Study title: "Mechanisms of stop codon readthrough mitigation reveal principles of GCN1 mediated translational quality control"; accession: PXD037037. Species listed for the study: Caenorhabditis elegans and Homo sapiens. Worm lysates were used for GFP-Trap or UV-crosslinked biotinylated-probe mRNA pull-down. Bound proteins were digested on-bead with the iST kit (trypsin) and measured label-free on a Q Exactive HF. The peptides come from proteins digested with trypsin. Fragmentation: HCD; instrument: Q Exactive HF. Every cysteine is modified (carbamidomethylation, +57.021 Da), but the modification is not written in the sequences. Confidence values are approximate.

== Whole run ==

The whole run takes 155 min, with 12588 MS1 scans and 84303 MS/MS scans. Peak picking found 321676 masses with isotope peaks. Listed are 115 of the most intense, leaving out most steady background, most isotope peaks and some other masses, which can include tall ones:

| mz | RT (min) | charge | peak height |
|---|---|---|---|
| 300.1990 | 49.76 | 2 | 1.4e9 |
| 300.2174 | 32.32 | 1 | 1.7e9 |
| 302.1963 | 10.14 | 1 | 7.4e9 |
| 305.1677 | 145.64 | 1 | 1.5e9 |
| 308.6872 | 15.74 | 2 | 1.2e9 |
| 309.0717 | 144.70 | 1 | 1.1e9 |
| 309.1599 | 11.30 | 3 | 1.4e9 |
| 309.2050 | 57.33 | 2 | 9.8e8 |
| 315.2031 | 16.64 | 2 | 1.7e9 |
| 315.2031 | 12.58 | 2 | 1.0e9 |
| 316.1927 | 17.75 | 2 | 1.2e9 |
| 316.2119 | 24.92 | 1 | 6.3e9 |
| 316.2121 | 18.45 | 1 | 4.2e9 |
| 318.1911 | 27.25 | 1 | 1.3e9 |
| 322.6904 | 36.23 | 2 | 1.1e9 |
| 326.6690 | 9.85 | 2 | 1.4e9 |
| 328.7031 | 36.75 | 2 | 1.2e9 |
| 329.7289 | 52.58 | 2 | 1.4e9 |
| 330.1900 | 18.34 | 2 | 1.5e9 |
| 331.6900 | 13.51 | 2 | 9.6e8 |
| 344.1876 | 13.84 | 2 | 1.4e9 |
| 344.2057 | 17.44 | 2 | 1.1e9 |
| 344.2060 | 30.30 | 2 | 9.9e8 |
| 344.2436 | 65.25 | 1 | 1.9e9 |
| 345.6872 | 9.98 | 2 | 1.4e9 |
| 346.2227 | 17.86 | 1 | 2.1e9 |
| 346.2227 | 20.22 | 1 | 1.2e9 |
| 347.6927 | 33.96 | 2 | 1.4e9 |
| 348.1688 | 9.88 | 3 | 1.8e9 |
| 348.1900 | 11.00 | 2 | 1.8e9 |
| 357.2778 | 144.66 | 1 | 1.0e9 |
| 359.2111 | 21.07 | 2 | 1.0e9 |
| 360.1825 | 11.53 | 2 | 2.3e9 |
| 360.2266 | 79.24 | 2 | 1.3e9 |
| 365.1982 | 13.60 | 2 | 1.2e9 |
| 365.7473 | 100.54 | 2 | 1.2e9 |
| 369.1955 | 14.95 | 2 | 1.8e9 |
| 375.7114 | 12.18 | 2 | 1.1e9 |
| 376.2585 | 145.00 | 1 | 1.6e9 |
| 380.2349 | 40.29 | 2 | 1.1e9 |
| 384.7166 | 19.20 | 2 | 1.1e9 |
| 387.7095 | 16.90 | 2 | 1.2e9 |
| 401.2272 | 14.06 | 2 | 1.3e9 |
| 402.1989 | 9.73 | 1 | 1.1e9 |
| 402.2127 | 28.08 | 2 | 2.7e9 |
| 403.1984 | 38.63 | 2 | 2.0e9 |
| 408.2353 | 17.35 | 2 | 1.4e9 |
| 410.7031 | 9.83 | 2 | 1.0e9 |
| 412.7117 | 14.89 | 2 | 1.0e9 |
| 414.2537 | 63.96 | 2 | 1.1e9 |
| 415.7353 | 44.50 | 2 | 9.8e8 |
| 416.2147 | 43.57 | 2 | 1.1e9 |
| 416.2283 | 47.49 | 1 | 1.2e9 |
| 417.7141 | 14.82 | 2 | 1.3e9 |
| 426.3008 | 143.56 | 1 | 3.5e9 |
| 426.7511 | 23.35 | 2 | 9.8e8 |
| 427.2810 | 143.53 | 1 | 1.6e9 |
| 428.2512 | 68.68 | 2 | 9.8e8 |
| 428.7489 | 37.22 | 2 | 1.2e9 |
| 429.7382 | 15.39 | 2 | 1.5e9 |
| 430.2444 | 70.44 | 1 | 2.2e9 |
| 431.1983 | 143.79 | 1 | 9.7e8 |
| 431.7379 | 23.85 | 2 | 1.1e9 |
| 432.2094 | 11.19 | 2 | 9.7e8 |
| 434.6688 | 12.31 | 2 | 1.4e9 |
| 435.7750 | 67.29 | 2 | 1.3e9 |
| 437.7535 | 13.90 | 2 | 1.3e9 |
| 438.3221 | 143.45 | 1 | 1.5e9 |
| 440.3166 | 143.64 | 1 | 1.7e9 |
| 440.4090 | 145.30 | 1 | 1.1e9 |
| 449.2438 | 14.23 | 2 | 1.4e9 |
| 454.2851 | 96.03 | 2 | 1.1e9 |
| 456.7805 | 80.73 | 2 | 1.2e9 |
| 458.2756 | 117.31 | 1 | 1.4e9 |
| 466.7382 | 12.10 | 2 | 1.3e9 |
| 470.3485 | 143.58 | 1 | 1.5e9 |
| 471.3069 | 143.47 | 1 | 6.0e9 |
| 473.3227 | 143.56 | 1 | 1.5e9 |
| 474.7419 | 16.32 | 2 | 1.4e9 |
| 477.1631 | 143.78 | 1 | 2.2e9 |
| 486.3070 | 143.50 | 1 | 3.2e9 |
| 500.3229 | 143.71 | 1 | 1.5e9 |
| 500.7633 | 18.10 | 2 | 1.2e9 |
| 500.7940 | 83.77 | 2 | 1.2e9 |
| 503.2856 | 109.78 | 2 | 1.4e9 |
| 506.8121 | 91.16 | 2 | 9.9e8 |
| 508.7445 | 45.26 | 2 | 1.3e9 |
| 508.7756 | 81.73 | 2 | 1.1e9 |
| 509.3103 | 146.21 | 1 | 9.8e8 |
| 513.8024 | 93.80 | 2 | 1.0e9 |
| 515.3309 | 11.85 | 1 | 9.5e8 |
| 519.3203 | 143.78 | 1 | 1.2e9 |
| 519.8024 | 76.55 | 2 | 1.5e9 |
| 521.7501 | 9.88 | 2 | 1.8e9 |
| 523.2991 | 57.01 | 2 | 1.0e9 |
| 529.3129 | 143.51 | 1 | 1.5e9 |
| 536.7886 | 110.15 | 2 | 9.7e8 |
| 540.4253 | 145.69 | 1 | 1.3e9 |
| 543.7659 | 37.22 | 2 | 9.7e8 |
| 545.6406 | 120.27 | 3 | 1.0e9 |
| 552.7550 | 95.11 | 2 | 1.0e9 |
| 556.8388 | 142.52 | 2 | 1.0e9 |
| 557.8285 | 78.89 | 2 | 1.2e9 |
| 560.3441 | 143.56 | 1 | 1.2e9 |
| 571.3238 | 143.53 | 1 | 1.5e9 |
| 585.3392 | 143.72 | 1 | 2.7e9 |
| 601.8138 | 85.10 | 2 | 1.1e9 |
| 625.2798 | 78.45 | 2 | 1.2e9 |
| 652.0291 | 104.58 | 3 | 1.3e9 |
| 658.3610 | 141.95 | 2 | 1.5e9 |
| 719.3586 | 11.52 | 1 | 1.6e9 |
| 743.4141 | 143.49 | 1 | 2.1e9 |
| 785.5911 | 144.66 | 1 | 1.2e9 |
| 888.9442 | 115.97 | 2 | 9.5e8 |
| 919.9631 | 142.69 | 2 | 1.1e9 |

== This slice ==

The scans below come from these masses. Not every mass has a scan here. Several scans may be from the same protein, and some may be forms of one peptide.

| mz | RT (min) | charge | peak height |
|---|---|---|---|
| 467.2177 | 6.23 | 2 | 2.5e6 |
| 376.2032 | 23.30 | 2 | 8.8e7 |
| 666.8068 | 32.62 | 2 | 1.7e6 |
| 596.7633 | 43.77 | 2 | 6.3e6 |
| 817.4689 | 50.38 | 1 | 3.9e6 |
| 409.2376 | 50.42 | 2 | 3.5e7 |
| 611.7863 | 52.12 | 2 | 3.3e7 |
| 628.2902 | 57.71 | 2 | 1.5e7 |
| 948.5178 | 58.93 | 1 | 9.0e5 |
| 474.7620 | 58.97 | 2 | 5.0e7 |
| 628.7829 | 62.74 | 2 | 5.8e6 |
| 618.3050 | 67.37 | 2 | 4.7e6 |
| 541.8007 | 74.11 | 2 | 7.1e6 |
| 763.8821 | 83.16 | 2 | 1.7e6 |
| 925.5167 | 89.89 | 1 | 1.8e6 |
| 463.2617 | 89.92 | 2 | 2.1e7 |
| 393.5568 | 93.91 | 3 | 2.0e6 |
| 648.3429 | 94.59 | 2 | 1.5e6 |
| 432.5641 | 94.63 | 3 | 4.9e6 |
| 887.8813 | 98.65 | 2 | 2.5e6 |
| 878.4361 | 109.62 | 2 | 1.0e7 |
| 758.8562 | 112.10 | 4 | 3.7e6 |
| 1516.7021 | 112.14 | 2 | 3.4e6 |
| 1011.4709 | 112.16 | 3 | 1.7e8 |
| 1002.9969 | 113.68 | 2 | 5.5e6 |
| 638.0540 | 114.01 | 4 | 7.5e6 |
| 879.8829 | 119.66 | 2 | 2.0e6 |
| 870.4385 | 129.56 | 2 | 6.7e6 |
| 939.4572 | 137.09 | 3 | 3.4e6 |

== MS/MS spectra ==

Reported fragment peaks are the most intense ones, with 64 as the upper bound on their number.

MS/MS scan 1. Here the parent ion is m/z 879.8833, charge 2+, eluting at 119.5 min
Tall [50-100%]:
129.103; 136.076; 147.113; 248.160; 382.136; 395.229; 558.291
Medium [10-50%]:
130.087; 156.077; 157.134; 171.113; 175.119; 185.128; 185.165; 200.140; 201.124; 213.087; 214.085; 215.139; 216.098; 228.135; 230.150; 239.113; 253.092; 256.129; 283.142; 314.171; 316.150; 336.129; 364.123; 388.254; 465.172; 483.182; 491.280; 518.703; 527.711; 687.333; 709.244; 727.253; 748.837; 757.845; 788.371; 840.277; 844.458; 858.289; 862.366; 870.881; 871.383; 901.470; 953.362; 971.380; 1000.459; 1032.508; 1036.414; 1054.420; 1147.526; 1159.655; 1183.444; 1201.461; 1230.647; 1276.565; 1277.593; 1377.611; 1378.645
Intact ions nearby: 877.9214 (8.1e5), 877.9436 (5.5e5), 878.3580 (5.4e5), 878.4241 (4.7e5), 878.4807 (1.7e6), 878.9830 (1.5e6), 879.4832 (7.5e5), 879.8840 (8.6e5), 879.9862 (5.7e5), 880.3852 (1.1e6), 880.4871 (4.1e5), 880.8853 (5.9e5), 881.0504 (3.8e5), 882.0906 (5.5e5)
Fragment annotation:
* 129.103 = y1-H2O
* 130.087 = y1-NH3
* 136.076 = immonium Y
* 147.113 = y1
* 215.139 = internal LT
* 230.150 = y2-H2O
* 239.113 = internal HT
* 248.160 = y2
* 253.092 = internal DH
* 364.123 = b3-H2O
* 382.136 = b3
* 395.229 = y3
* 465.172 = b4-H2O
* 483.182 = b4
* 527.711 = b9-H2O(2+)
* 558.291 = y4
* 687.333 = y5
* 709.244 = b6-H2O
* 727.253 = b6
* 748.837 = y12-H2O(2+)
* 757.845 = y12(2+)
* 788.371 = y6
* 840.277 = b7-H2O
* 858.289 = b7
* 870.881 = prec-H2O(2+)
* 871.383 = prec-H2O(2+) 13C
* 901.470 = y7
* 953.362 = b8-H2O
* 971.380 = b8
* 1032.508 = y8
* 1054.420 = b9-H2O
* 1147.526 = y9
* 1183.444 = b10-H2O
* 1201.461 = b10
* 1276.565 = y10
* 1377.611 = y11
Likeliest peptide: EDHTEDMLTEYFTK, 0.99
Protein: Heterogeneous nuclear ribonucleoprotein A1 (hrpa-1, Q22037)

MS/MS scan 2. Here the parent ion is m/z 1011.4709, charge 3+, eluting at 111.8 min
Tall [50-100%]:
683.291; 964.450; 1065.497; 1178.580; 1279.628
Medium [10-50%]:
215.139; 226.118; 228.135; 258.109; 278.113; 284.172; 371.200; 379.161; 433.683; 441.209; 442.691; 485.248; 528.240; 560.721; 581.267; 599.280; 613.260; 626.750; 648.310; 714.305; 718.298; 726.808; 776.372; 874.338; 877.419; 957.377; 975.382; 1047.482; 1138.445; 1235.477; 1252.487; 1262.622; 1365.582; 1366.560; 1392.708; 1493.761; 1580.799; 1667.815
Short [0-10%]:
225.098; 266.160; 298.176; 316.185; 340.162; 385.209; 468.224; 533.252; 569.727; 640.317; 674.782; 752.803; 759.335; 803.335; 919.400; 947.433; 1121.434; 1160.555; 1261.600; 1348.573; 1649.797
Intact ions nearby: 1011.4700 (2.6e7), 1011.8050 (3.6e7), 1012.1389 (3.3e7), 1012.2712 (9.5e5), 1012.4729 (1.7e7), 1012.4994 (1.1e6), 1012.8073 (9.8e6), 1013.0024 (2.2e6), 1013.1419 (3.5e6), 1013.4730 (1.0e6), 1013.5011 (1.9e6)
Fragment annotation:
* 215.139 = internal TL
* 225.098 = internal SH
* 226.118 = internal PQ
* 228.135 = internal NL
* 266.160 = y2-H2O
* 278.113 = internal YN
* 284.172 = y2
* 298.176 = internal TLT-H2O
* 316.185 = internal TLT
* 340.162 = internal PQN
* 371.200 = y3
* 379.161 = internal TYN
* 441.209 = b4
* 468.224 = y4-NH3
* 485.248 = y4
* 528.240 = b5
* 533.252 = y9(2+)
* 581.267 = b6-H2O
* 599.280 = b6
* 613.260 = internal PQNSAD
* 640.317 = y11(2+)
* 648.310 = y5
* 714.305 = b7
* 759.335 = y6-NH3
* 776.372 = y6
* 874.338 = b8
* 877.419 = y7
* 947.433 = y8-NH3
* 957.377 = b9-H2O
* 964.450 = y8
* 975.382 = b9
* 1047.482 = y9-H2O
* 1065.497 = y9
* 1121.434 = b10-NH3
* 1138.445 = b10
* 1160.555 = y10-H2O
* 1178.580 = y10
* 1235.477 = b11-NH3
* 1252.487 = b11
* 1261.600 = y11-H2O
* 1279.628 = y11
* 1365.582 = b12
* 1392.708 = y12
* 1493.761 = y13
* 1580.799 = y14
* 1649.797 = y15-H2O
* 1667.815 = y15
Likeliest peptide: TPQNSADCTYNLSSTLTLTSTQYNSHK, 0.50; else PTQNSADCTYNLSSTLTLTSTQYNSHK, 0.45

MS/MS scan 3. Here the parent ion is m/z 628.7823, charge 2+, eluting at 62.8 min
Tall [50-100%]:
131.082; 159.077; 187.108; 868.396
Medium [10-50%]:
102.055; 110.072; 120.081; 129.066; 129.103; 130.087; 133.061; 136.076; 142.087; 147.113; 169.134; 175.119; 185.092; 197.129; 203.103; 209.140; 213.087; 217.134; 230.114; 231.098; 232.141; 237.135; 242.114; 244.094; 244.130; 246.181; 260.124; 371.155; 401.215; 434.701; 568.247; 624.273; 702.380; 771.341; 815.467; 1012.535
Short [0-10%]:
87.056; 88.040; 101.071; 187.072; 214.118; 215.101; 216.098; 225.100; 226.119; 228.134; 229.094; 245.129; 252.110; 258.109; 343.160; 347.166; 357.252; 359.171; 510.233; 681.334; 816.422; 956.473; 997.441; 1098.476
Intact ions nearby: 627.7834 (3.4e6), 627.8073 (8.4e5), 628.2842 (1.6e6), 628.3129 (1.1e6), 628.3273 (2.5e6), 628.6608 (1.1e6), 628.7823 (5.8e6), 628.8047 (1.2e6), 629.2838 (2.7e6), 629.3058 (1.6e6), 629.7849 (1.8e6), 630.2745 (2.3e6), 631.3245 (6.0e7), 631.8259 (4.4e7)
Fragment annotation:
* 87.056 = immonium N
* 102.055 = immonium E
* 120.081 = immonium F
* 131.082 = a2
* 136.076 = immonium Y
* 159.077 = b2
* 175.119 = y1
* 203.103 = internal TE-CO
* 213.087 = internal TE-H2O
* 217.134 = internal PF-CO
* 231.098 = internal TE
* 232.141 = y2
* 242.114 = b3-H2O
* 245.129 = internal PF
* 260.124 = b3
* 347.166 = y3
* 359.171 = internal PFN
* 371.155 = b4-H2O
* 434.701 = y7(2+)
* 510.233 = y4
* 624.273 = y5
* 771.341 = y6
* 868.396 = y7
* 997.441 = y8
* 1098.476 = y9
Likeliest peptide: SATEPFNYN[Deamidated]GR, 0.99
Protein: CX domain-containing protein (pqn-83, Q9U2K1)

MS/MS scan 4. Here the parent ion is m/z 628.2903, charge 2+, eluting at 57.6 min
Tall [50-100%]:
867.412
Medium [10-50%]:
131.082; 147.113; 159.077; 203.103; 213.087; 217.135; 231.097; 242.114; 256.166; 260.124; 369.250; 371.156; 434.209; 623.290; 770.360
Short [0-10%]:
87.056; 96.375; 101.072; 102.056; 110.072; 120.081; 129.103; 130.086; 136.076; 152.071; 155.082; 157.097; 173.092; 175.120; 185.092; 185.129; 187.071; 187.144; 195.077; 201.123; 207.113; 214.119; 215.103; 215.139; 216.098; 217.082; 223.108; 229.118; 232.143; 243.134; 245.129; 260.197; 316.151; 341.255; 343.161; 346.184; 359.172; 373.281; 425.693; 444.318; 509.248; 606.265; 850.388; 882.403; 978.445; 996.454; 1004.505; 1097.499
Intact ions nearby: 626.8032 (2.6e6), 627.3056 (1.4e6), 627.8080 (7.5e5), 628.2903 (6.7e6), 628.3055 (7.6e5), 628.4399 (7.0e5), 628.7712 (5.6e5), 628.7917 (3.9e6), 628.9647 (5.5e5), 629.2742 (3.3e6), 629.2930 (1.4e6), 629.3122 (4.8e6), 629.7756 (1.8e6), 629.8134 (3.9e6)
Against scan 3, this peptide measures about 0.98 Da lighter. The peaks in common include that scan's b2, b3, y1 and y2. Shifted by that mass: that scan's y3 to 346.184, y4 to 509.248, y5 to 623.290, y6 to 770.360, y7 to 867.412.
Fragment annotation:
* 87.056 = immonium N
* 102.056 = immonium E
* 120.081 = immonium F
* 131.082 = a2
* 136.076 = immonium Y
* 155.082 = internal AT-H2O
* 159.077 = b2
* 173.092 = internal AT
* 175.120 = y1
* 203.103 = internal TE-CO
* 213.087 = internal TE-H2O
* 217.135 = internal PF-CO
* 231.097 = internal TE
* 232.143 = y2
* 242.114 = b3-H2O
* 245.129 = internal PF
* 260.124 = b3
* 346.184 = y3
* 359.172 = internal PFN
* 371.156 = b4-H2O
* 425.693 = y7-NH3(2+)
* 434.209 = y7(2+)
* 509.248 = y4
* 606.265 = y5-NH3
* 623.290 = y5
* 770.360 = y6
* 850.388 = y7-NH3
* 867.412 = y7
* 978.445 = y8-H2O
* 996.454 = y8
* 1097.499 = y9
Likeliest peptide: SATEPFNYNGR, 0.99
Protein: CX domain-containing protein (pqn-83, Q9U2K1)

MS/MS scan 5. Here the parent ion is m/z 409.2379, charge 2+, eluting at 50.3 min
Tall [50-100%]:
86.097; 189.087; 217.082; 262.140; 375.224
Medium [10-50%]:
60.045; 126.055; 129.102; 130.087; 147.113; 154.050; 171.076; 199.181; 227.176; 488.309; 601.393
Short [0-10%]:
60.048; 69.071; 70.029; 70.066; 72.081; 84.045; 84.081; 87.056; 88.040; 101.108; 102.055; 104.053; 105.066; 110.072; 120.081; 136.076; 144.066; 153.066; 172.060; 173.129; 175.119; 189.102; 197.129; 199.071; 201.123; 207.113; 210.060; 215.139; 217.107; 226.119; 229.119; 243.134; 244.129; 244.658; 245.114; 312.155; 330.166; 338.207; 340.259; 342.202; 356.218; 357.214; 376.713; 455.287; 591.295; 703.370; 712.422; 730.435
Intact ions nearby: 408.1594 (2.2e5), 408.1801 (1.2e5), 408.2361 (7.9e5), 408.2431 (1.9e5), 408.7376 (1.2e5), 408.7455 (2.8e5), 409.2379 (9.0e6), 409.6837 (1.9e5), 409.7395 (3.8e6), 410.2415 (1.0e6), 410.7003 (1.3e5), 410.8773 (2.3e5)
Fragment annotation:
* 60.045 = a1
* 84.045 = immonium E-H2O
* 84.081 = immonium K-NH3
* 86.097 = immonium L/I
* 88.040 = immonium D
* 101.108 = immonium K
* 102.055 = immonium E
* 129.102 = y1-H2O
* 130.087 = y1-NH3
* 147.113 = y1
* 189.087 = a2
* 199.071 = b2-H2O
* 199.181 = internal II-CO
* 201.123 = internal LD-CO
* 215.139 = internal EI-CO
* 217.082 = b2
* 227.176 = internal II
* 229.119 = internal LD
* 243.134 = internal EI
* 244.129 = y2-H2O
* 244.658 = y4(2+)
* 245.114 = y2-NH3
* 262.140 = y2
* 312.155 = b3-H2O
* 330.166 = b3
* 338.207 = internal EII-H2O
* 340.259 = internal IIL
* 342.202 = internal ILD
* 356.218 = internal EII
* 357.214 = y3-H2O
* 375.224 = y3
* 455.287 = internal IILD
* 488.309 = y4
* 601.393 = y5
* 712.422 = y6-H2O
* 730.435 = y6
Likeliest peptide: SEIILDK, 0.99
Protein: Heterogeneous nuclear ribonucleoprotein A1 (hrpa-1, Q22037)

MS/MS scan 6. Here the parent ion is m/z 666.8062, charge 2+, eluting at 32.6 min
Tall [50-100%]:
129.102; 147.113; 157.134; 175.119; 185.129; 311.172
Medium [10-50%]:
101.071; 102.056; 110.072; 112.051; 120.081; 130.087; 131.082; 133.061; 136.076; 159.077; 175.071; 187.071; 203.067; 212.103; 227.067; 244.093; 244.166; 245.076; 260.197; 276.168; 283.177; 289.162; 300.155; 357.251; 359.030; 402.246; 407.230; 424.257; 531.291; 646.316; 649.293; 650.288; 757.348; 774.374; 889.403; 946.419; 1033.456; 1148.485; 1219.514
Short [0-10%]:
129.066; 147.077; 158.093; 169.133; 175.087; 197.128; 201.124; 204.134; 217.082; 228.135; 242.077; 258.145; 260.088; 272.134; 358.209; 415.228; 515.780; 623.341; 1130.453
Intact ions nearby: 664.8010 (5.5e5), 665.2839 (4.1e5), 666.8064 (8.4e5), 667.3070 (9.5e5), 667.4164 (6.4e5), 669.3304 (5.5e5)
Fragment annotation:
* 101.071 = immonium Q
* 102.056 = immonium E
* 157.134 = a2
* 158.093 = y1-NH3
* 159.077 = internal AD-CO
* 175.071 = internal DS-CO
* 175.119 = y1
* 185.129 = b2
* 187.071 = internal AD
* 203.067 = internal DS
* 217.082 = internal DE-CO
* 227.067 = internal DE-H2O
* 228.135 = internal IN
* 242.077 = internal DSG-H2O
* 244.093 = internal DQ
* 245.076 = internal DE
* 260.088 = internal DSG
* 272.134 = y2-NH3
* 289.162 = y2
* 300.155 = b3
* 402.246 = y3
* 531.291 = y4
* 646.316 = y5
* 757.348 = y6-NH3
* 774.374 = y6
* 889.403 = y7
* 946.419 = y8
* 1033.456 = y9
* 1148.485 = y10
* 1219.514 = y11
Likeliest peptide: LADSGDQDEINR, 0.99
Protein: Golgin-84 (C18C4.7, A0A2C9C3A0)

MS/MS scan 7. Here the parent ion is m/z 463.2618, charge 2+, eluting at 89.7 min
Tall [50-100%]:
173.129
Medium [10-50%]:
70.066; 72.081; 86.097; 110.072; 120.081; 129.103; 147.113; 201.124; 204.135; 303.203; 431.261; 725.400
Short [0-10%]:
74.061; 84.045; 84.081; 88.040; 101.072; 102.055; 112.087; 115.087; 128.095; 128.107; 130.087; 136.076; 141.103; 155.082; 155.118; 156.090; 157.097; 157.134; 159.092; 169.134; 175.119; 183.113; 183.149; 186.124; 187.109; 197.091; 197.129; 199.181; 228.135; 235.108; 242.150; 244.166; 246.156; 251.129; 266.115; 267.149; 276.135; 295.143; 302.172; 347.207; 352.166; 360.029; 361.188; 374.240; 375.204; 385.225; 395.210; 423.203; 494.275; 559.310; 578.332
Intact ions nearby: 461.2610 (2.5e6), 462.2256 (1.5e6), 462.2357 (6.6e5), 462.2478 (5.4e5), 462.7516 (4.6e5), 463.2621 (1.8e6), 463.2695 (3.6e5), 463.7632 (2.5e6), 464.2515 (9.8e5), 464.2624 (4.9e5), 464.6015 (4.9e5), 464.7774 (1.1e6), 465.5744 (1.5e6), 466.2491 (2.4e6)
Fragment annotation:
* 72.081 = immonium V
* 74.061 = a1
* 84.081 = immonium K-NH3
* 120.081 = immonium F
* 129.103 = y1-H2O
* 130.087 = y1-NH3
* 147.113 = y1
* 157.097 = internal VG
* 173.129 = a2
* 183.113 = b2-H2O
* 186.124 = y2-H2O
* 187.109 = y2-NH3
* 201.124 = b2
* 204.135 = y2
* 228.135 = internal GAV
* 267.149 = internal FF-CO
* 276.135 = internal FGA
* 295.143 = internal FF
* 303.203 = y3
* 352.166 = internal FFG
* 374.240 = y4
* 375.204 = internal FGAV
* 423.203 = internal FFGA
* 431.261 = y5
* 578.332 = y6
* 725.400 = y7
Likeliest peptide: TVFFGAVGK, 0.99
Protein: Adenosine kinase (adk-1, Q93934)

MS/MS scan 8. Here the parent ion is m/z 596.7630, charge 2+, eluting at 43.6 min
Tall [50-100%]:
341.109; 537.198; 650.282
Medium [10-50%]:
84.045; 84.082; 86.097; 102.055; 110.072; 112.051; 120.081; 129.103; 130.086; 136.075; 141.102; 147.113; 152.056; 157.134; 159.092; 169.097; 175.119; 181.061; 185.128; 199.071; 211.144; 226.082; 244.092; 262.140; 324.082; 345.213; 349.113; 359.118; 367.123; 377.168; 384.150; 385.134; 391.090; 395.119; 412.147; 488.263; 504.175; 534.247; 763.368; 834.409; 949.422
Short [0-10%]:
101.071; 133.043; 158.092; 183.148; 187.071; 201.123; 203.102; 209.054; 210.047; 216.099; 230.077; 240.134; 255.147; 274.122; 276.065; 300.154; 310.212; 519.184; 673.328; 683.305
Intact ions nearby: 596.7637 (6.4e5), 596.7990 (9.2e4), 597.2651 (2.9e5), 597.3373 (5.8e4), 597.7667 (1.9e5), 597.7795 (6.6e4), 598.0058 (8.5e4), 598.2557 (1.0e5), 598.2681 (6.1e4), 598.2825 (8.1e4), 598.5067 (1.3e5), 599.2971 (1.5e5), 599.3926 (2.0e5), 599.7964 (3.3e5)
Fragment annotation:
* 84.045 = immonium E-H2O
* 84.082 = immonium K-NH3
* 86.097 = immonium L/I
* 102.055 = a1
* 129.103 = y1-H2O
* 130.086 = y1-NH3
* 133.043 = immonium C(cam)
* 147.113 = y1
* 157.134 = internal AI-CO
* 185.128 = internal AI
* 187.071 = internal DA
* 216.099 = a2
* 226.082 = b2-H2O
* 230.077 = internal ND
* 244.092 = b2
* 262.140 = y2
* 274.122 = internal LC
* 276.065 = internal CD
* 300.154 = internal DAI
* 341.109 = b3-H2O
* 359.118 = b3
* 377.168 = y3
* 391.090 = internal CDD
* 412.147 = b4-H2O
* 504.175 = internal LCDD
* 519.184 = y4-H2O
* 537.198 = y4
* 650.282 = y5
* 763.368 = y6
* 834.409 = y7
* 949.422 = y8
Likeliest peptide: ENDAILCDDK, 0.99
Protein: Adenosine kinase (adk-1, Q93934)

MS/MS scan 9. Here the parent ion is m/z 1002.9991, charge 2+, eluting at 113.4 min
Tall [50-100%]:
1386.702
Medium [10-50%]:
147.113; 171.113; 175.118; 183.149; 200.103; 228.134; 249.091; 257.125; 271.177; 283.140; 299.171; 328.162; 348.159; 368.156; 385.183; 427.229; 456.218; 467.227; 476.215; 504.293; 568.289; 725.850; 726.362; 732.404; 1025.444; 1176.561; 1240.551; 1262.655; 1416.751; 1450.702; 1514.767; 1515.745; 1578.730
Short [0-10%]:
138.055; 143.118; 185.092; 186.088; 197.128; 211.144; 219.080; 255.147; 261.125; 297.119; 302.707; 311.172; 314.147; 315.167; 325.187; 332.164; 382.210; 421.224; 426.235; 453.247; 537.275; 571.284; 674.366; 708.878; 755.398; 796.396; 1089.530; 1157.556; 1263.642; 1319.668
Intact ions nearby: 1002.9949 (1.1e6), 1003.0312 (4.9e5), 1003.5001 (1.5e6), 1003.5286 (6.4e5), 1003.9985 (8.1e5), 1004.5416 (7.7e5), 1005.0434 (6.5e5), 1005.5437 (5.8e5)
Fragment annotation:
* 143.118 = a2
* 171.113 = b2
* 175.118 = y1
* 228.134 = b3
* 257.125 = internal GAQ
* 271.177 = a4
* 299.171 = b4
* 314.147 = internal GAQG
* 328.162 = internal AQGA
* 421.224 = y3
* 426.235 = internal PLSQ
* 427.229 = b5
* 467.227 = b6-NH3
* 504.293 = y4-CH4SO
* 537.275 = b7-H2O
* 568.289 = y4
* 725.850 = y12(2+)
* 732.404 = y6-CH4SO
* 796.396 = y6
* 1089.530 = y9-CH4SO
* 1176.561 = y10-CH4SO
* 1240.551 = y10
* 1386.702 = y12-CH4SO
* 1450.702 = y12
Likeliest peptide: AVGAQGAPLSQNDIDFVM[Oxidation]R, 0.99
Protein: ShKT domain-containing protein (tyr-4, O01497)

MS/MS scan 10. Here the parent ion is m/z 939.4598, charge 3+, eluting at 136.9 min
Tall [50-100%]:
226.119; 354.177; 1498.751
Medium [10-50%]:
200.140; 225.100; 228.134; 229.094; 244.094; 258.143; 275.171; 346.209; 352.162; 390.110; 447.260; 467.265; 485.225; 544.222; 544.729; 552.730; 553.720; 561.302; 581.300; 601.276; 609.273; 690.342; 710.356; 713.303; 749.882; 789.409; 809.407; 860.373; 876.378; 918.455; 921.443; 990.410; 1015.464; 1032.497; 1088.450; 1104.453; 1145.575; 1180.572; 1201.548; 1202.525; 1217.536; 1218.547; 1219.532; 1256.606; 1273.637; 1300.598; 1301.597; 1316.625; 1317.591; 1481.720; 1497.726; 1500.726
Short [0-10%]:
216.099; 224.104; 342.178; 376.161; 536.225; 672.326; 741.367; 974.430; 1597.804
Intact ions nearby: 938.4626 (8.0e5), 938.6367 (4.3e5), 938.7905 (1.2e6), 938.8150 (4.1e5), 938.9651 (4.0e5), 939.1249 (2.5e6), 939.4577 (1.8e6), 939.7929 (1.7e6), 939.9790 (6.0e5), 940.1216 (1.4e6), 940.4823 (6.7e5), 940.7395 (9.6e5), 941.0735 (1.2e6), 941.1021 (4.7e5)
Fragment annotation: nothing assigned
Likeliest peptide: unidentified

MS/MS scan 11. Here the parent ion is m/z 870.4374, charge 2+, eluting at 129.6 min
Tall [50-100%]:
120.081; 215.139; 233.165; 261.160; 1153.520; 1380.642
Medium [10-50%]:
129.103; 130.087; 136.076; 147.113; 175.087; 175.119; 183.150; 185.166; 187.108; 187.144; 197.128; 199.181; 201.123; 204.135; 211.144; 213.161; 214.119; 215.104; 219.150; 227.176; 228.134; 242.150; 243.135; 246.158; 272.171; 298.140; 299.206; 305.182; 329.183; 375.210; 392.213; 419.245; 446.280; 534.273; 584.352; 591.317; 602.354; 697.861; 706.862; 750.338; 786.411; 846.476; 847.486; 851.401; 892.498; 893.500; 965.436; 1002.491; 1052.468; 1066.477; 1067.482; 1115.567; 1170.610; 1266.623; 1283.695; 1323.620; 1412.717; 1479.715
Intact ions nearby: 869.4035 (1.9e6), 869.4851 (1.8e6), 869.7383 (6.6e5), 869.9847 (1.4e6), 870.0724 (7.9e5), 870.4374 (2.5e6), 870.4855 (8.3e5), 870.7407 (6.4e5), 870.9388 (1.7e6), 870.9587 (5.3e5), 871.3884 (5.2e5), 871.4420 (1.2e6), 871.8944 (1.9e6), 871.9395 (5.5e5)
Fragment annotation:
* 120.081 = immonium F
* 175.119 = y1
* 214.119 = internal VGG
* 228.134 = internal GGL
* 233.165 = a2
* 261.160 = b2
* 329.183 = internal GGLT
* 419.245 = y3
* 534.273 = y4
* 750.338 = y6
* 851.401 = y7
* 965.436 = y8
* 1052.468 = y9
* 1153.520 = y10
* 1323.620 = y12
* 1380.642 = y13
* 1479.715 = y14
Likeliest peptide: IFVGGLTSNTTDDLMR, 0.99
Protein: Heterogeneous nuclear ribonucleoprotein A1 (hrpa-1, Q22037)
Probably mixed in: TLIQLGHEPFPLSTGK, 2+, precursor 869.48. Ions: y1 147.113, y2 204.135, b2 215.139, y3 305.182, y4 392.213, y6 602.354, y8 846.476

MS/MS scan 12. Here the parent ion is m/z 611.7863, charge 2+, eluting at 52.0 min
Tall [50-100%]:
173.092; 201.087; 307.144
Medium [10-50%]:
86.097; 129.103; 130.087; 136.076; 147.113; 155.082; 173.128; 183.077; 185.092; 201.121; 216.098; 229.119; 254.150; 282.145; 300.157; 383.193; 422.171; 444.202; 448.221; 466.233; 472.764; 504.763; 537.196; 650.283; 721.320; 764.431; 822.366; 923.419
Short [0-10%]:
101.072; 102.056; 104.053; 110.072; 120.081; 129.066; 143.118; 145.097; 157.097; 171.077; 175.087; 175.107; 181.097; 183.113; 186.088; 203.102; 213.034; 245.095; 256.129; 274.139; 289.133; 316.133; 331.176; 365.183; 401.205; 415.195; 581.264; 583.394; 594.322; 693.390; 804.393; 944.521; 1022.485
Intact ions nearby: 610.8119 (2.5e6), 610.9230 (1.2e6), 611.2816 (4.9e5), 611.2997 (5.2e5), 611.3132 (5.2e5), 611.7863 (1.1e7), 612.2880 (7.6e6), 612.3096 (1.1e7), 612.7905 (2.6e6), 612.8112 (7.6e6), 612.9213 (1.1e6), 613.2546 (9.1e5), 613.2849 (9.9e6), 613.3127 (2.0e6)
Fragment annotation:
* 86.097 = immonium L/I
* 102.056 = a1
* 129.103 = y1-H2O
* 130.087 = y1-NH3
* 147.113 = y1
* 173.092 = a2
* 175.107 = internal TT-CO
* 183.077 = b2-H2O
* 185.092 = internal TT-H2O
* 201.087 = b2
* 203.102 = internal TT
* 229.119 = internal LD
* 256.129 = internal TTA-H2O
* 274.139 = internal TTA
* 282.145 = b3-H2O
* 289.133 = y2-H2O
* 300.157 = b3
* 307.144 = y2
* 383.193 = b4-H2O
* 401.205 = b4
* 422.171 = y3
* 537.196 = y4
* 650.283 = y5
* 721.320 = y6
* 822.366 = y7
* 923.419 = y8
* 1022.485 = y9
Likeliest peptide: EAVTTALDDCK, 0.99
Protein: Non-specific lipid-transfer protein-like 2 (daf-22, G5EDP2)

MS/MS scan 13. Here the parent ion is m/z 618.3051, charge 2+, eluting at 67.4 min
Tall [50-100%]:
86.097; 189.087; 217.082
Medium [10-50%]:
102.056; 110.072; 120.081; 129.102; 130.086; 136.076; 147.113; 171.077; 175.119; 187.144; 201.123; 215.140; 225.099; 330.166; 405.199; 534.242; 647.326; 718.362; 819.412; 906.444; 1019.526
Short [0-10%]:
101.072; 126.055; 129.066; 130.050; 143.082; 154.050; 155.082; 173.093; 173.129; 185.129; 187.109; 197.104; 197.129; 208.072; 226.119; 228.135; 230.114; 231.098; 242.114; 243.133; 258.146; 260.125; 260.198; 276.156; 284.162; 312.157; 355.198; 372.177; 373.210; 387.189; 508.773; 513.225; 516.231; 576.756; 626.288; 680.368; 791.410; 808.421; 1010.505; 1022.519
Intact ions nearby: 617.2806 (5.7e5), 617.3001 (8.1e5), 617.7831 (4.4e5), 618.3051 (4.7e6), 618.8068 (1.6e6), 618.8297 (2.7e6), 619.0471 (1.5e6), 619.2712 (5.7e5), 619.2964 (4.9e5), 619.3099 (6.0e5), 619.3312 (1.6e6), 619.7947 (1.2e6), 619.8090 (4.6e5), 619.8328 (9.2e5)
Fragment annotation:
* 86.097 = immonium L/I
* 102.056 = immonium E
* 129.102 = y1-H2O
* 130.086 = y1-NH3
* 147.113 = y1
* 155.082 = internal TA-H2O
* 173.093 = internal TA
* 173.129 = internal LS-CO
* 185.129 = internal AL
* 189.087 = a2
* 201.123 = internal LS
* 215.140 = internal EL-CO
* 217.082 = b2
* 242.114 = internal STA-H2O
* 243.133 = internal EL
* 258.146 = y2-H2O
* 260.125 = internal STA
* 276.156 = y2
* 312.157 = b3-H2O
* 330.166 = b3
* 372.177 = internal LEE
* 373.210 = internal LSTA
* 387.189 = y3-H2O
* 405.199 = y3
* 516.231 = y4-H2O
* 534.242 = y4
* 647.326 = y5
* 718.362 = y6
* 819.412 = y7
* 906.444 = y8
* 1019.526 = y9
Likeliest peptide: SELSTALEEEK, 0.99
Protein: Spindle-defective protein 5 (spd-5, P91349)

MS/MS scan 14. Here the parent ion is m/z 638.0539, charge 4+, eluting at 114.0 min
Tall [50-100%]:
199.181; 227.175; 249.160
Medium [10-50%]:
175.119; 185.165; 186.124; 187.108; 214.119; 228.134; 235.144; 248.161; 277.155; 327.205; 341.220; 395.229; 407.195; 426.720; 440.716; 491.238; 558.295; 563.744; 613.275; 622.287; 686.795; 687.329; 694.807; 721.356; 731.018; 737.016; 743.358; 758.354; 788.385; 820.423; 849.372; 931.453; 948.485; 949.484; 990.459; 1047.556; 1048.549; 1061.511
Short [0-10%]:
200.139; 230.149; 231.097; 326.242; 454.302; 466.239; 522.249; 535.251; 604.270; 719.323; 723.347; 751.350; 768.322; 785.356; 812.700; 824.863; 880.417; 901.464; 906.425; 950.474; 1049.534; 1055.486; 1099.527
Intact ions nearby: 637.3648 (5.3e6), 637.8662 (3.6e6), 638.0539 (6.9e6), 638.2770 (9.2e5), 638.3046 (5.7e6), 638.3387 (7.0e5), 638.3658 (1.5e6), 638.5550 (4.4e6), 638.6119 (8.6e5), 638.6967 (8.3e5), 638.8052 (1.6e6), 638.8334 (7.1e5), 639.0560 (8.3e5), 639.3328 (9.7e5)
Compared with scan 1, this peptide measures about 790.43 Da heavier. Shared peaks include that scan's y2, y3, y4, y5, y6 and y7.
Fragment annotation:
* 230.149 = y2-H2O
* 248.161 = y2
* 249.160 = a2
* 277.155 = b2
* 395.229 = y3
* 407.195 = internal YVSG
* 558.295 = y4
* 687.329 = y5
* 751.350 = b13(2+)
* 758.354 = y19(3+)
* 788.385 = y6
* 812.700 = y20(3+)
* 824.863 = b14(2+)
* 901.464 = y7
* 1099.527 = y9-CH4SO
Likeliest peptide: LYVSGVREDHTEDM[Oxidation]LTEYFTK, 0.90
Protein: Heterogeneous nuclear ribonucleoprotein A1 (hrpa-1, Q22037)

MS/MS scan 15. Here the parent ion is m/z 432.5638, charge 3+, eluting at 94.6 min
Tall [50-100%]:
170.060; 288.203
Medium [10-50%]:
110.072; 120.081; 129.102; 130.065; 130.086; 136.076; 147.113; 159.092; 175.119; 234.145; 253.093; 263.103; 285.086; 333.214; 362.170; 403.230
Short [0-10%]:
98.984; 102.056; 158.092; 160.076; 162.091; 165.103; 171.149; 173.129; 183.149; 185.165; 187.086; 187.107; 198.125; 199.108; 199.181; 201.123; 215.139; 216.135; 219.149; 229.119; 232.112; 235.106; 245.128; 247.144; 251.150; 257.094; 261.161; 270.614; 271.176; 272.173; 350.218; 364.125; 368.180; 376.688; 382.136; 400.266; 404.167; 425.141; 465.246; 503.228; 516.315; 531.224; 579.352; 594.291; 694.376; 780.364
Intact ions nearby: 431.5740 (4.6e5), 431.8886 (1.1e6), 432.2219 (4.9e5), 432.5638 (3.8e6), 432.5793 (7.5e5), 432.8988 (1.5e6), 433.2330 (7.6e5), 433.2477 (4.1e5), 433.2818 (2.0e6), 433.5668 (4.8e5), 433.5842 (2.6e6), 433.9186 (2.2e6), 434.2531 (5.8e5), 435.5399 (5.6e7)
Fragment annotation:
* 102.056 = immonium E
* 110.072 = immonium H
* 158.092 = y1-NH3
* 159.092 = immonium W
* 175.119 = y1
* 185.165 = a2
* 271.176 = y2-NH3
* 288.203 = y2
* 350.218 = b3
* 364.125 = internal HDE-H2O
* 382.136 = internal HDE
* 403.230 = y3
* 465.246 = b4
* 516.315 = y4
* 594.291 = b5
* 780.364 = b6
Likeliest peptide: VIHDEWIDIR, 0.99
Protein: Nematode Specific Peptide family (nsph-4.2, G5ECF8)

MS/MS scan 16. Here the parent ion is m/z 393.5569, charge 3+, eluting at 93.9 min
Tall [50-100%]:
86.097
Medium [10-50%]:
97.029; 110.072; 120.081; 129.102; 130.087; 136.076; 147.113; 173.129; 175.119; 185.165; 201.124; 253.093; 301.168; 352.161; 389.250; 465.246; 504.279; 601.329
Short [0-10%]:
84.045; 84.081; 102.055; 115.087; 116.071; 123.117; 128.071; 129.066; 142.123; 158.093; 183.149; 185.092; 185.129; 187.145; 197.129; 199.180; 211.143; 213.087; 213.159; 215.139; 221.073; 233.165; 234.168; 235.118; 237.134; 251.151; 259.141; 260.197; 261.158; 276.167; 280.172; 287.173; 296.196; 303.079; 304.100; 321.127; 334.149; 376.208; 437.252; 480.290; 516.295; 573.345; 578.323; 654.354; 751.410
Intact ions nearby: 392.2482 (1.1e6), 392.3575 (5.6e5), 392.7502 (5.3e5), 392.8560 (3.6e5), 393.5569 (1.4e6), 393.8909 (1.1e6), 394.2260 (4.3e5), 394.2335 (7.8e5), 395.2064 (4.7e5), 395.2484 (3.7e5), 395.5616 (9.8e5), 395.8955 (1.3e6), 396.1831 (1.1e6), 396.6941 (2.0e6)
Fragment annotation:
* 86.097 = immonium L/I
* 110.072 = immonium H
* 158.093 = y1-NH3
* 175.119 = y1
* 183.149 = internal LP-CO
* 185.092 = internal PD-CO
* 185.165 = internal VI-CO
* 187.145 = internal LT-CO
* 197.129 = internal LT-H2O
* 211.143 = internal LP
* 213.087 = internal PD
* 213.159 = internal VI
* 215.139 = internal LT
* 237.134 = internal HV
* 253.093 = b2
* 259.141 = y2-NH3
* 276.167 = y2
* 301.168 = y5(2+)
* 334.149 = b3-H2O
* 352.161 = b3
* 389.250 = y3
* 437.252 = a4
* 465.246 = b4
* 504.279 = y4
* 601.329 = y5
Likeliest peptide: DHVILPDLTR, 0.99
Protein: Protein zwilch homolog (zwl-1, Q95XP9)

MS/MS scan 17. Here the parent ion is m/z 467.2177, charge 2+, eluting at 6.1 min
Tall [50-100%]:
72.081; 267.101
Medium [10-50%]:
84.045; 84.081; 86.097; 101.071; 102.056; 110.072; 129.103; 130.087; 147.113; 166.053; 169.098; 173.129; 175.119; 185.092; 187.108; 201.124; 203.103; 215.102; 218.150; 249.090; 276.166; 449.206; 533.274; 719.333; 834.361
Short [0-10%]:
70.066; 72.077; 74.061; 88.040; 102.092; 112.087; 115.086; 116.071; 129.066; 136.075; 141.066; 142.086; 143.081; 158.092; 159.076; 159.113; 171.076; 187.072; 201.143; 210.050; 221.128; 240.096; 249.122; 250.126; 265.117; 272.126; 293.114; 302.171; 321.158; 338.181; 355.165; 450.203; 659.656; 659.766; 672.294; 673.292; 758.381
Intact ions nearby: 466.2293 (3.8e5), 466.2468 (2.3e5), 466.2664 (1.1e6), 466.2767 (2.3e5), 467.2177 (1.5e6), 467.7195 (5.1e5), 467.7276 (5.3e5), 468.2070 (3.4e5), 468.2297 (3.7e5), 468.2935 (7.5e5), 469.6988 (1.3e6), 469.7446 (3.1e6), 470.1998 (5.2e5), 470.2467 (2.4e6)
Fragment annotation:
* 72.081 = immonium V
* 74.061 = immonium T
* 84.045 = immonium E-H2O
* 88.040 = immonium D
* 101.071 = immonium Q
* 102.056 = immonium E
* 112.087 = immonium R-NH3
* 158.092 = y1-NH3
* 175.119 = y1
* 187.108 = a2
* 215.102 = b2
* 272.126 = b3
* 276.166 = y2
* 533.274 = y4
* 719.333 = y6
* 834.361 = y7
Likeliest peptide: VDGEQETR, 0.99
Protein: Spindle-defective protein 5 (spd-5, P91349)

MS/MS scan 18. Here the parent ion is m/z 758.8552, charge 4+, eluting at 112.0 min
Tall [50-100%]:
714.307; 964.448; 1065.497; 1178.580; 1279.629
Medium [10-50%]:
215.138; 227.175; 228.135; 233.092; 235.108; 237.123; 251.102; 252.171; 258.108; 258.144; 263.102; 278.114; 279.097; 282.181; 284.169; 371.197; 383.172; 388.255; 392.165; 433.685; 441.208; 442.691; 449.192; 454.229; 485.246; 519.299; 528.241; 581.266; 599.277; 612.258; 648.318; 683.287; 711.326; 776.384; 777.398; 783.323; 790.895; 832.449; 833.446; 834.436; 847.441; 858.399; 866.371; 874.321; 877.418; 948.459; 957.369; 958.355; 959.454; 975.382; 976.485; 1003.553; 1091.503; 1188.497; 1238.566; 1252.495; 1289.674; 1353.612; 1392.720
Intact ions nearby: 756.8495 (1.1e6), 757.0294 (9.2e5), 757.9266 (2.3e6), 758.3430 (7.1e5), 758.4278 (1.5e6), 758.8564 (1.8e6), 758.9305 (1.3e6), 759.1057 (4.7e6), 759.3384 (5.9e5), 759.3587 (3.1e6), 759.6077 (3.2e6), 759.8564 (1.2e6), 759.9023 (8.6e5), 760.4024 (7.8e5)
Fragment annotation:
* 215.138 = internal TL
* 228.135 = internal NL
* 278.114 = internal YN
* 284.169 = y2
* 371.197 = y3
* 441.208 = b4
* 485.246 = y4
* 528.241 = b5
* 581.266 = b6-H2O
* 599.277 = b6
* 648.318 = y5
* 714.307 = b7
* 776.384 = y6
* 790.895 = y14(2+)
* 874.321 = b8
* 877.418 = y7
* 957.369 = b9-H2O
* 958.355 = b9-NH3
* 964.448 = y8
* 975.382 = b9
* 1065.497 = y9
* 1178.580 = y10
* 1252.495 = b11
* 1279.629 = y11
* 1353.612 = y24(2+)
* 1392.720 = y12
Likeliest peptide: TPQNSADCTYNLSSTLTLTSTQYNSHK, 0.95

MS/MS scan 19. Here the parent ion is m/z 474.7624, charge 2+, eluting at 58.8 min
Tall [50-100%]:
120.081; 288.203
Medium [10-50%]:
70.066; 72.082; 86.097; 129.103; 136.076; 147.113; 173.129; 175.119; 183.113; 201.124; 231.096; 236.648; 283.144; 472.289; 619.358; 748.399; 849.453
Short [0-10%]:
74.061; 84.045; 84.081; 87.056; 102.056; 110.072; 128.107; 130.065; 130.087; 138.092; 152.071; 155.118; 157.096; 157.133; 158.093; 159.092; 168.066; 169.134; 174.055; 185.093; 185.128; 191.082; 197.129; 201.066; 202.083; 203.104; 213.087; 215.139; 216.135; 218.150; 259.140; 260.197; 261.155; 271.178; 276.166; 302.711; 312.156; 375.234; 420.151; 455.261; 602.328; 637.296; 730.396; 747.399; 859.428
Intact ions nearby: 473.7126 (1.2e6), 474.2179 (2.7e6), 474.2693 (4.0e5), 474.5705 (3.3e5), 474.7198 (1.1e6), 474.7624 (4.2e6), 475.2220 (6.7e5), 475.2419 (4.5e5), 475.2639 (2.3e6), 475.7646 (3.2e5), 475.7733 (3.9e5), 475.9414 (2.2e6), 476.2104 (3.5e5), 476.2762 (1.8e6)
Fragment annotation:
* 70.066 = immonium P
* 72.082 = immonium V
* 74.061 = immonium T
* 84.045 = immonium E-H2O
* 102.056 = immonium E
* 120.081 = immonium F
* 158.093 = y1-NH3
* 169.134 = internal PV-CO
* 173.129 = a2
* 175.119 = y1
* 183.113 = b2-H2O
* 197.129 = internal PV
* 201.124 = b2
* 203.104 = internal TE-CO
* 213.087 = internal TE-H2O
* 231.096 = internal TE
* 236.648 = y4(2+)
* 259.140 = y2-NH3
* 276.166 = y2
* 312.156 = b3-H2O
* 375.234 = y3
* 455.261 = y4-NH3
* 472.289 = y4
* 602.328 = y5-NH3
* 619.358 = y5
* 730.396 = y6-H2O
* 748.399 = y6
* 849.453 = y7
Likeliest peptide: VTEFPVTR, 0.99
Protein: Adenosine kinase (adk-1, Q93934)

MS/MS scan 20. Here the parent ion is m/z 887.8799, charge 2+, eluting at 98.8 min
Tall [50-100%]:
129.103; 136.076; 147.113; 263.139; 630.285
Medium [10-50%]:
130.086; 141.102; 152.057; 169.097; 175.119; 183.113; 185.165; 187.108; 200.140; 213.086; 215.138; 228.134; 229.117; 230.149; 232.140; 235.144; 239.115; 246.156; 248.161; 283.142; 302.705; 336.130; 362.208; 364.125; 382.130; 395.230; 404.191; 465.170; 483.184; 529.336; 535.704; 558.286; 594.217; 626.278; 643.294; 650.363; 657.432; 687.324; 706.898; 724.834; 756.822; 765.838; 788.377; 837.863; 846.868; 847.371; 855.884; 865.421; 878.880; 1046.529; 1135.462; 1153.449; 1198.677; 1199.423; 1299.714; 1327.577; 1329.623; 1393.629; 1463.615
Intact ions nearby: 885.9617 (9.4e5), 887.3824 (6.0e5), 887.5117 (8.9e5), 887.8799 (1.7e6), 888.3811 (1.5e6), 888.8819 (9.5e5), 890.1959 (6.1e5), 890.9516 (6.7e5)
Against scan 1, this peptide measures about 15.99 Da heavier. Shared peaks include scan 1's b3, b4, y1, y2, y3, y4, y5 and y6. Shifted by that mass, divided by the ion's charge: that scan's y11 to 1393.629, y12(2+) to 765.838.
Fragment annotation:
* 129.103 = y1-H2O
* 130.086 = y1-NH3
* 136.076 = immonium Y
* 147.113 = y1
* 230.149 = y2-H2O
* 248.161 = y2
* 364.125 = b3-H2O
* 382.130 = b3
* 395.230 = y3
* 465.170 = b4-H2O
* 483.184 = b4
* 535.704 = b9-H2O(2+)
* 558.286 = y4
* 594.217 = b5-H2O
* 687.324 = y5
* 765.838 = y12(2+)
* 788.377 = y6
* 878.880 = prec-H2O(2+)
* 1329.623 = y11-CH4SO
* 1393.629 = y11
Likeliest peptide: EDHTEDM[Oxidation]LTEYFTK, 0.95
Protein: Heterogeneous nuclear ribonucleoprotein A1 (hrpa-1, Q22037)
Probably mixed in: YVVLTGNQELKPLTAK, 2+, precursor 887.51. Ions: b2 263.139, b3 362.208, y5 529.336, y6 657.432, y11 1198.677

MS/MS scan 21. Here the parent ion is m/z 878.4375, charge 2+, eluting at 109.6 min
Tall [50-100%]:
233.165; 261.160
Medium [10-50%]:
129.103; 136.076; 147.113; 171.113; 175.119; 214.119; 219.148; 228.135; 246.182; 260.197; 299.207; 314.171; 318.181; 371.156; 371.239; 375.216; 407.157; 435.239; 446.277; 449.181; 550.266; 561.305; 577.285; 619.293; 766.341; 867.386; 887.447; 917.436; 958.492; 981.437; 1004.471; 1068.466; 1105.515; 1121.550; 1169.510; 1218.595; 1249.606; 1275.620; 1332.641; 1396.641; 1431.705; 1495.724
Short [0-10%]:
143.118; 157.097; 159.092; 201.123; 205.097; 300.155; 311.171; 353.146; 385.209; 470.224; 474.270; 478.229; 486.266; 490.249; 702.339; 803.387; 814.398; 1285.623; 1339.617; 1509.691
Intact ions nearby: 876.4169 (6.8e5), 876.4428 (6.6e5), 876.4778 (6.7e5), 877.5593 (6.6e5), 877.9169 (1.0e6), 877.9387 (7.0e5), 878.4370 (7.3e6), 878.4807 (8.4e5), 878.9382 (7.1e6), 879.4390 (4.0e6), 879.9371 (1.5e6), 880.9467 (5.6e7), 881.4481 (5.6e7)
Against scan 11, the neutral mass is about 16.00 Da heavier. The peaks in common include that scan's b2 and y1. Moved by the same mass: that scan's y3 to 435.239, y4 to 550.266, y6 to 766.341, y7 to 867.386, y8 to 981.437.
Fragment annotation:
* 175.119 = y1
* 214.119 = internal VGG
* 228.135 = internal GGL
* 233.165 = a2
* 261.160 = b2
* 371.239 = y3-CH4SO
* 435.239 = y3
* 446.277 = a5
* 474.270 = b5
* 486.266 = y4-CH4SO
* 550.266 = y4
* 702.339 = y6-CH4SO
* 766.341 = y6
* 803.387 = y7-CH4SO
* 867.386 = y7
* 917.436 = y8-CH4SO
* 981.437 = y8
* 1004.471 = y9-CH4SO
* 1068.466 = y9
* 1105.515 = y10-CH4SO
* 1169.510 = y10
* 1218.595 = y11-CH4SO
* 1275.620 = y12-CH4SO
* 1332.641 = y13-CH4SO
* 1339.617 = y12
* 1396.641 = y13
* 1431.705 = y14-CH4SO
Likeliest peptide: IFVGGLTSNTTDDLM[Oxidation]R, 0.99
Protein: Heterogeneous nuclear ribonucleoprotein A1 (hrpa-1, Q22037)

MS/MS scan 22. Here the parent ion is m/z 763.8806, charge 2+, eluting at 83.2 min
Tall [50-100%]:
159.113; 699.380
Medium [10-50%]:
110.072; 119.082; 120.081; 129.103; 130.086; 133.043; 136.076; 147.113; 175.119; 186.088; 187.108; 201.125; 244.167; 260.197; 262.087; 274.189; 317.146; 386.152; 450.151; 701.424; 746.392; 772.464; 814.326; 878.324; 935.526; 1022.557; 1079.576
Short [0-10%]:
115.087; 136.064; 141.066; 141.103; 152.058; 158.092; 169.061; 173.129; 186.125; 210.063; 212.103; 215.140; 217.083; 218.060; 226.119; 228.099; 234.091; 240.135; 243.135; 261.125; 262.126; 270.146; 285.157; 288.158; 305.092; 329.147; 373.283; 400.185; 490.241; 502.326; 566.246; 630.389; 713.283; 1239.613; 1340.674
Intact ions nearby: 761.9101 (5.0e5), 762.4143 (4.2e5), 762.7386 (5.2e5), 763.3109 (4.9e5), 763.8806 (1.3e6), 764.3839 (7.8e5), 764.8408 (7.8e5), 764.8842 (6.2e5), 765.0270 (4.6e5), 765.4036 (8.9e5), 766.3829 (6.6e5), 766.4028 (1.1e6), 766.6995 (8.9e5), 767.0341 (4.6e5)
Fragment annotation:
* 129.103 = y1-H2O
* 130.086 = y1-NH3
* 133.043 = immonium C(cam)
* 136.076 = immonium Y
* 147.113 = y1
* 159.113 = a2
* 187.108 = b2
* 260.197 = y2
* 270.146 = b3-H2O
* 288.158 = b3
* 305.092 = internal CGS
* 329.147 = internal AQE
* 373.283 = y3
* 400.185 = internal AAQE
* 502.326 = y4
* 630.389 = y5
* 701.424 = y6
* 772.464 = y7
* 935.526 = y8
* 1022.557 = y9
* 1079.576 = y10
* 1239.613 = y11
* 1340.674 = y12
Likeliest peptide: SVTCGSYAAQEIIK, 0.99
Protein: Adenosine kinase (adk-1, Q93934)

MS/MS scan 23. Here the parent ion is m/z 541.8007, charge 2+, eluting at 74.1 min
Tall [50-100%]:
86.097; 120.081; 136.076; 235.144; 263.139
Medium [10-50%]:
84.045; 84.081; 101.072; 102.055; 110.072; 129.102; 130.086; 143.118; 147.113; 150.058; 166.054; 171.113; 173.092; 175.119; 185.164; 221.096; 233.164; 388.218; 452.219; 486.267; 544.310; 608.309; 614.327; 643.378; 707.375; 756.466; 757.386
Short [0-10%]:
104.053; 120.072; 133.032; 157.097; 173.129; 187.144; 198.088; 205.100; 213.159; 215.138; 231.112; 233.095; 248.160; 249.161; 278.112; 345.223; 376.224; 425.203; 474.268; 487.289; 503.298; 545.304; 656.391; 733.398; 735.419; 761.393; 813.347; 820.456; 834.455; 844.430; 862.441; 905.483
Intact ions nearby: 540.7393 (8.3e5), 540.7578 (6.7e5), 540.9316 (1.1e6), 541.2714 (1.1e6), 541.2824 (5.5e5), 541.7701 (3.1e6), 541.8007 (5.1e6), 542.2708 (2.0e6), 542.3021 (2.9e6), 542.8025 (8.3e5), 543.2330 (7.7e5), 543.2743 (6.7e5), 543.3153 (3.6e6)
Fragment annotation:
* 84.081 = immonium K-NH3
* 86.097 = immonium L/I
* 104.053 = immonium M
* 129.102 = y1-H2O
* 130.086 = y1-NH3
* 136.076 = immonium Y
* 147.113 = y1
* 157.097 = internal VG
* 185.164 = internal IV-CO
* 213.159 = internal IV
* 235.144 = a2
* 248.160 = y2
* 263.139 = b2
* 376.224 = b3
* 388.218 = y4-CH4SO
* 452.219 = y4
* 487.289 = y5-CH4SO
* 544.310 = y6-CH4SO
* 608.309 = y6
* 643.378 = y7-CH4SO
* 707.375 = y7
* 756.466 = y8-CH4SO
* 820.456 = y8
Likeliest peptide: VYIVGVGM[Oxidation]TK, 0.99
Protein: Non-specific lipid-transfer protein-like 2 (daf-22, G5EDP2)

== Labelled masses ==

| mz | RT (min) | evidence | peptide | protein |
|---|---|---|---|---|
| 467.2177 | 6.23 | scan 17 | VDGEQETR | spd-5 |
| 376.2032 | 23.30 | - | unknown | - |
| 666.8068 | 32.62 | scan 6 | LADSGDQDEINR | C18C4.7 |
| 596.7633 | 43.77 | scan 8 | ENDAILCDDK | adk-1 |
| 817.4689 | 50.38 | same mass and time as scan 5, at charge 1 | SEIILDK | hrpa-1 |
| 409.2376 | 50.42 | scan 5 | SEIILDK | hrpa-1 |
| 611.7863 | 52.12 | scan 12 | EAVTTALDDCK | daf-22 |
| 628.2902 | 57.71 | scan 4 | SATEPFNYNGR | pqn-83 |
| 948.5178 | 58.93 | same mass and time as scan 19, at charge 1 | VTEFPVTR | adk-1 |
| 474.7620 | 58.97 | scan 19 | VTEFPVTR | adk-1 |
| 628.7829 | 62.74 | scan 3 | SATEPFNYN[Deamidated]GR | pqn-83 |
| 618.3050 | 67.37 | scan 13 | SELSTALEEEK | spd-5 |
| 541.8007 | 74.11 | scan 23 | VYIVGVGM[Oxidation]TK | daf-22 |
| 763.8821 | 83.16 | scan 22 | SVTCGSYAAQEIIK | adk-1 |
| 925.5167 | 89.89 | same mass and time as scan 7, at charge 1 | TVFFGAVGK | adk-1 |
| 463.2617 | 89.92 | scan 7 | TVFFGAVGK | adk-1 |
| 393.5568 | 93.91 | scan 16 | DHVILPDLTR | zwl-1 |
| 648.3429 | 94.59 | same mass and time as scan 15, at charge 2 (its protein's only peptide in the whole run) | VIHDEWIDIR | nsph-4.2 (rests on one peptide) |
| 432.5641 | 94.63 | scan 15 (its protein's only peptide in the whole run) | VIHDEWIDIR | nsph-4.2 (rests on one peptide) |
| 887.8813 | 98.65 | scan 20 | EDHTEDM[Oxidation]LTEYFTK | hrpa-1 |
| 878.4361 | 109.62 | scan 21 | IFVGGLTSNTTDDLM[Oxidation]R | hrpa-1 |
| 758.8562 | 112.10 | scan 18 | TPQNSADCTYNLSSTLTLTSTQYNSHK | - |
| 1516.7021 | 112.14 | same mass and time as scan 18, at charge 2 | TPQNSADCTYNLSSTLTLTSTQYNSHK | - |
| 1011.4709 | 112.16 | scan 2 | TPQNSADCTYNLSSTLTLTSTQYNSHK (uncertain) | - |
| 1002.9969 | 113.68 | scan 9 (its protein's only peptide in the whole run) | AVGAQGAPLSQNDIDFVM[Oxidation]R | tyr-4 (rests on one peptide) |
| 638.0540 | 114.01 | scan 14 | LYVSGVREDHTEDM[Oxidation]LTEYFTK | hrpa-1 |
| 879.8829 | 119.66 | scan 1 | EDHTEDMLTEYFTK | hrpa-1 |
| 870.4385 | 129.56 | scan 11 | IFVGGLTSNTTDDLMR | hrpa-1 |
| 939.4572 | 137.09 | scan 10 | unknown | - |

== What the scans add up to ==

- Scans 1, 5, 11, 14, 20 and 21: 4 peptides of Heterogeneous nuclear ribonucleoprotein A1 (hrpa-1, Q22037). These scans cover residues 25-40, 116-136 and 143-149 of its 346 residues.
- Scans 7, 8, 19 and 22: 4 peptides of Adenosine kinase (adk-1, Q93934). These scans cover residues 35-44, 83-91, 276-283 and 316-329 of its 342 residues.
- Scans 12 and 23: 2 peptides of Non-specific lipid-transfer protein-like 2 (daf-22, G5EDP2). These scans cover residues 8-17 and 35-45 of its 412 residues.
- Scans 13 and 17: 2 peptides of Spindle-defective protein 5 (spd-5, P91349). These scans cover residues 798-805 and 852-862 of its 1198 residues.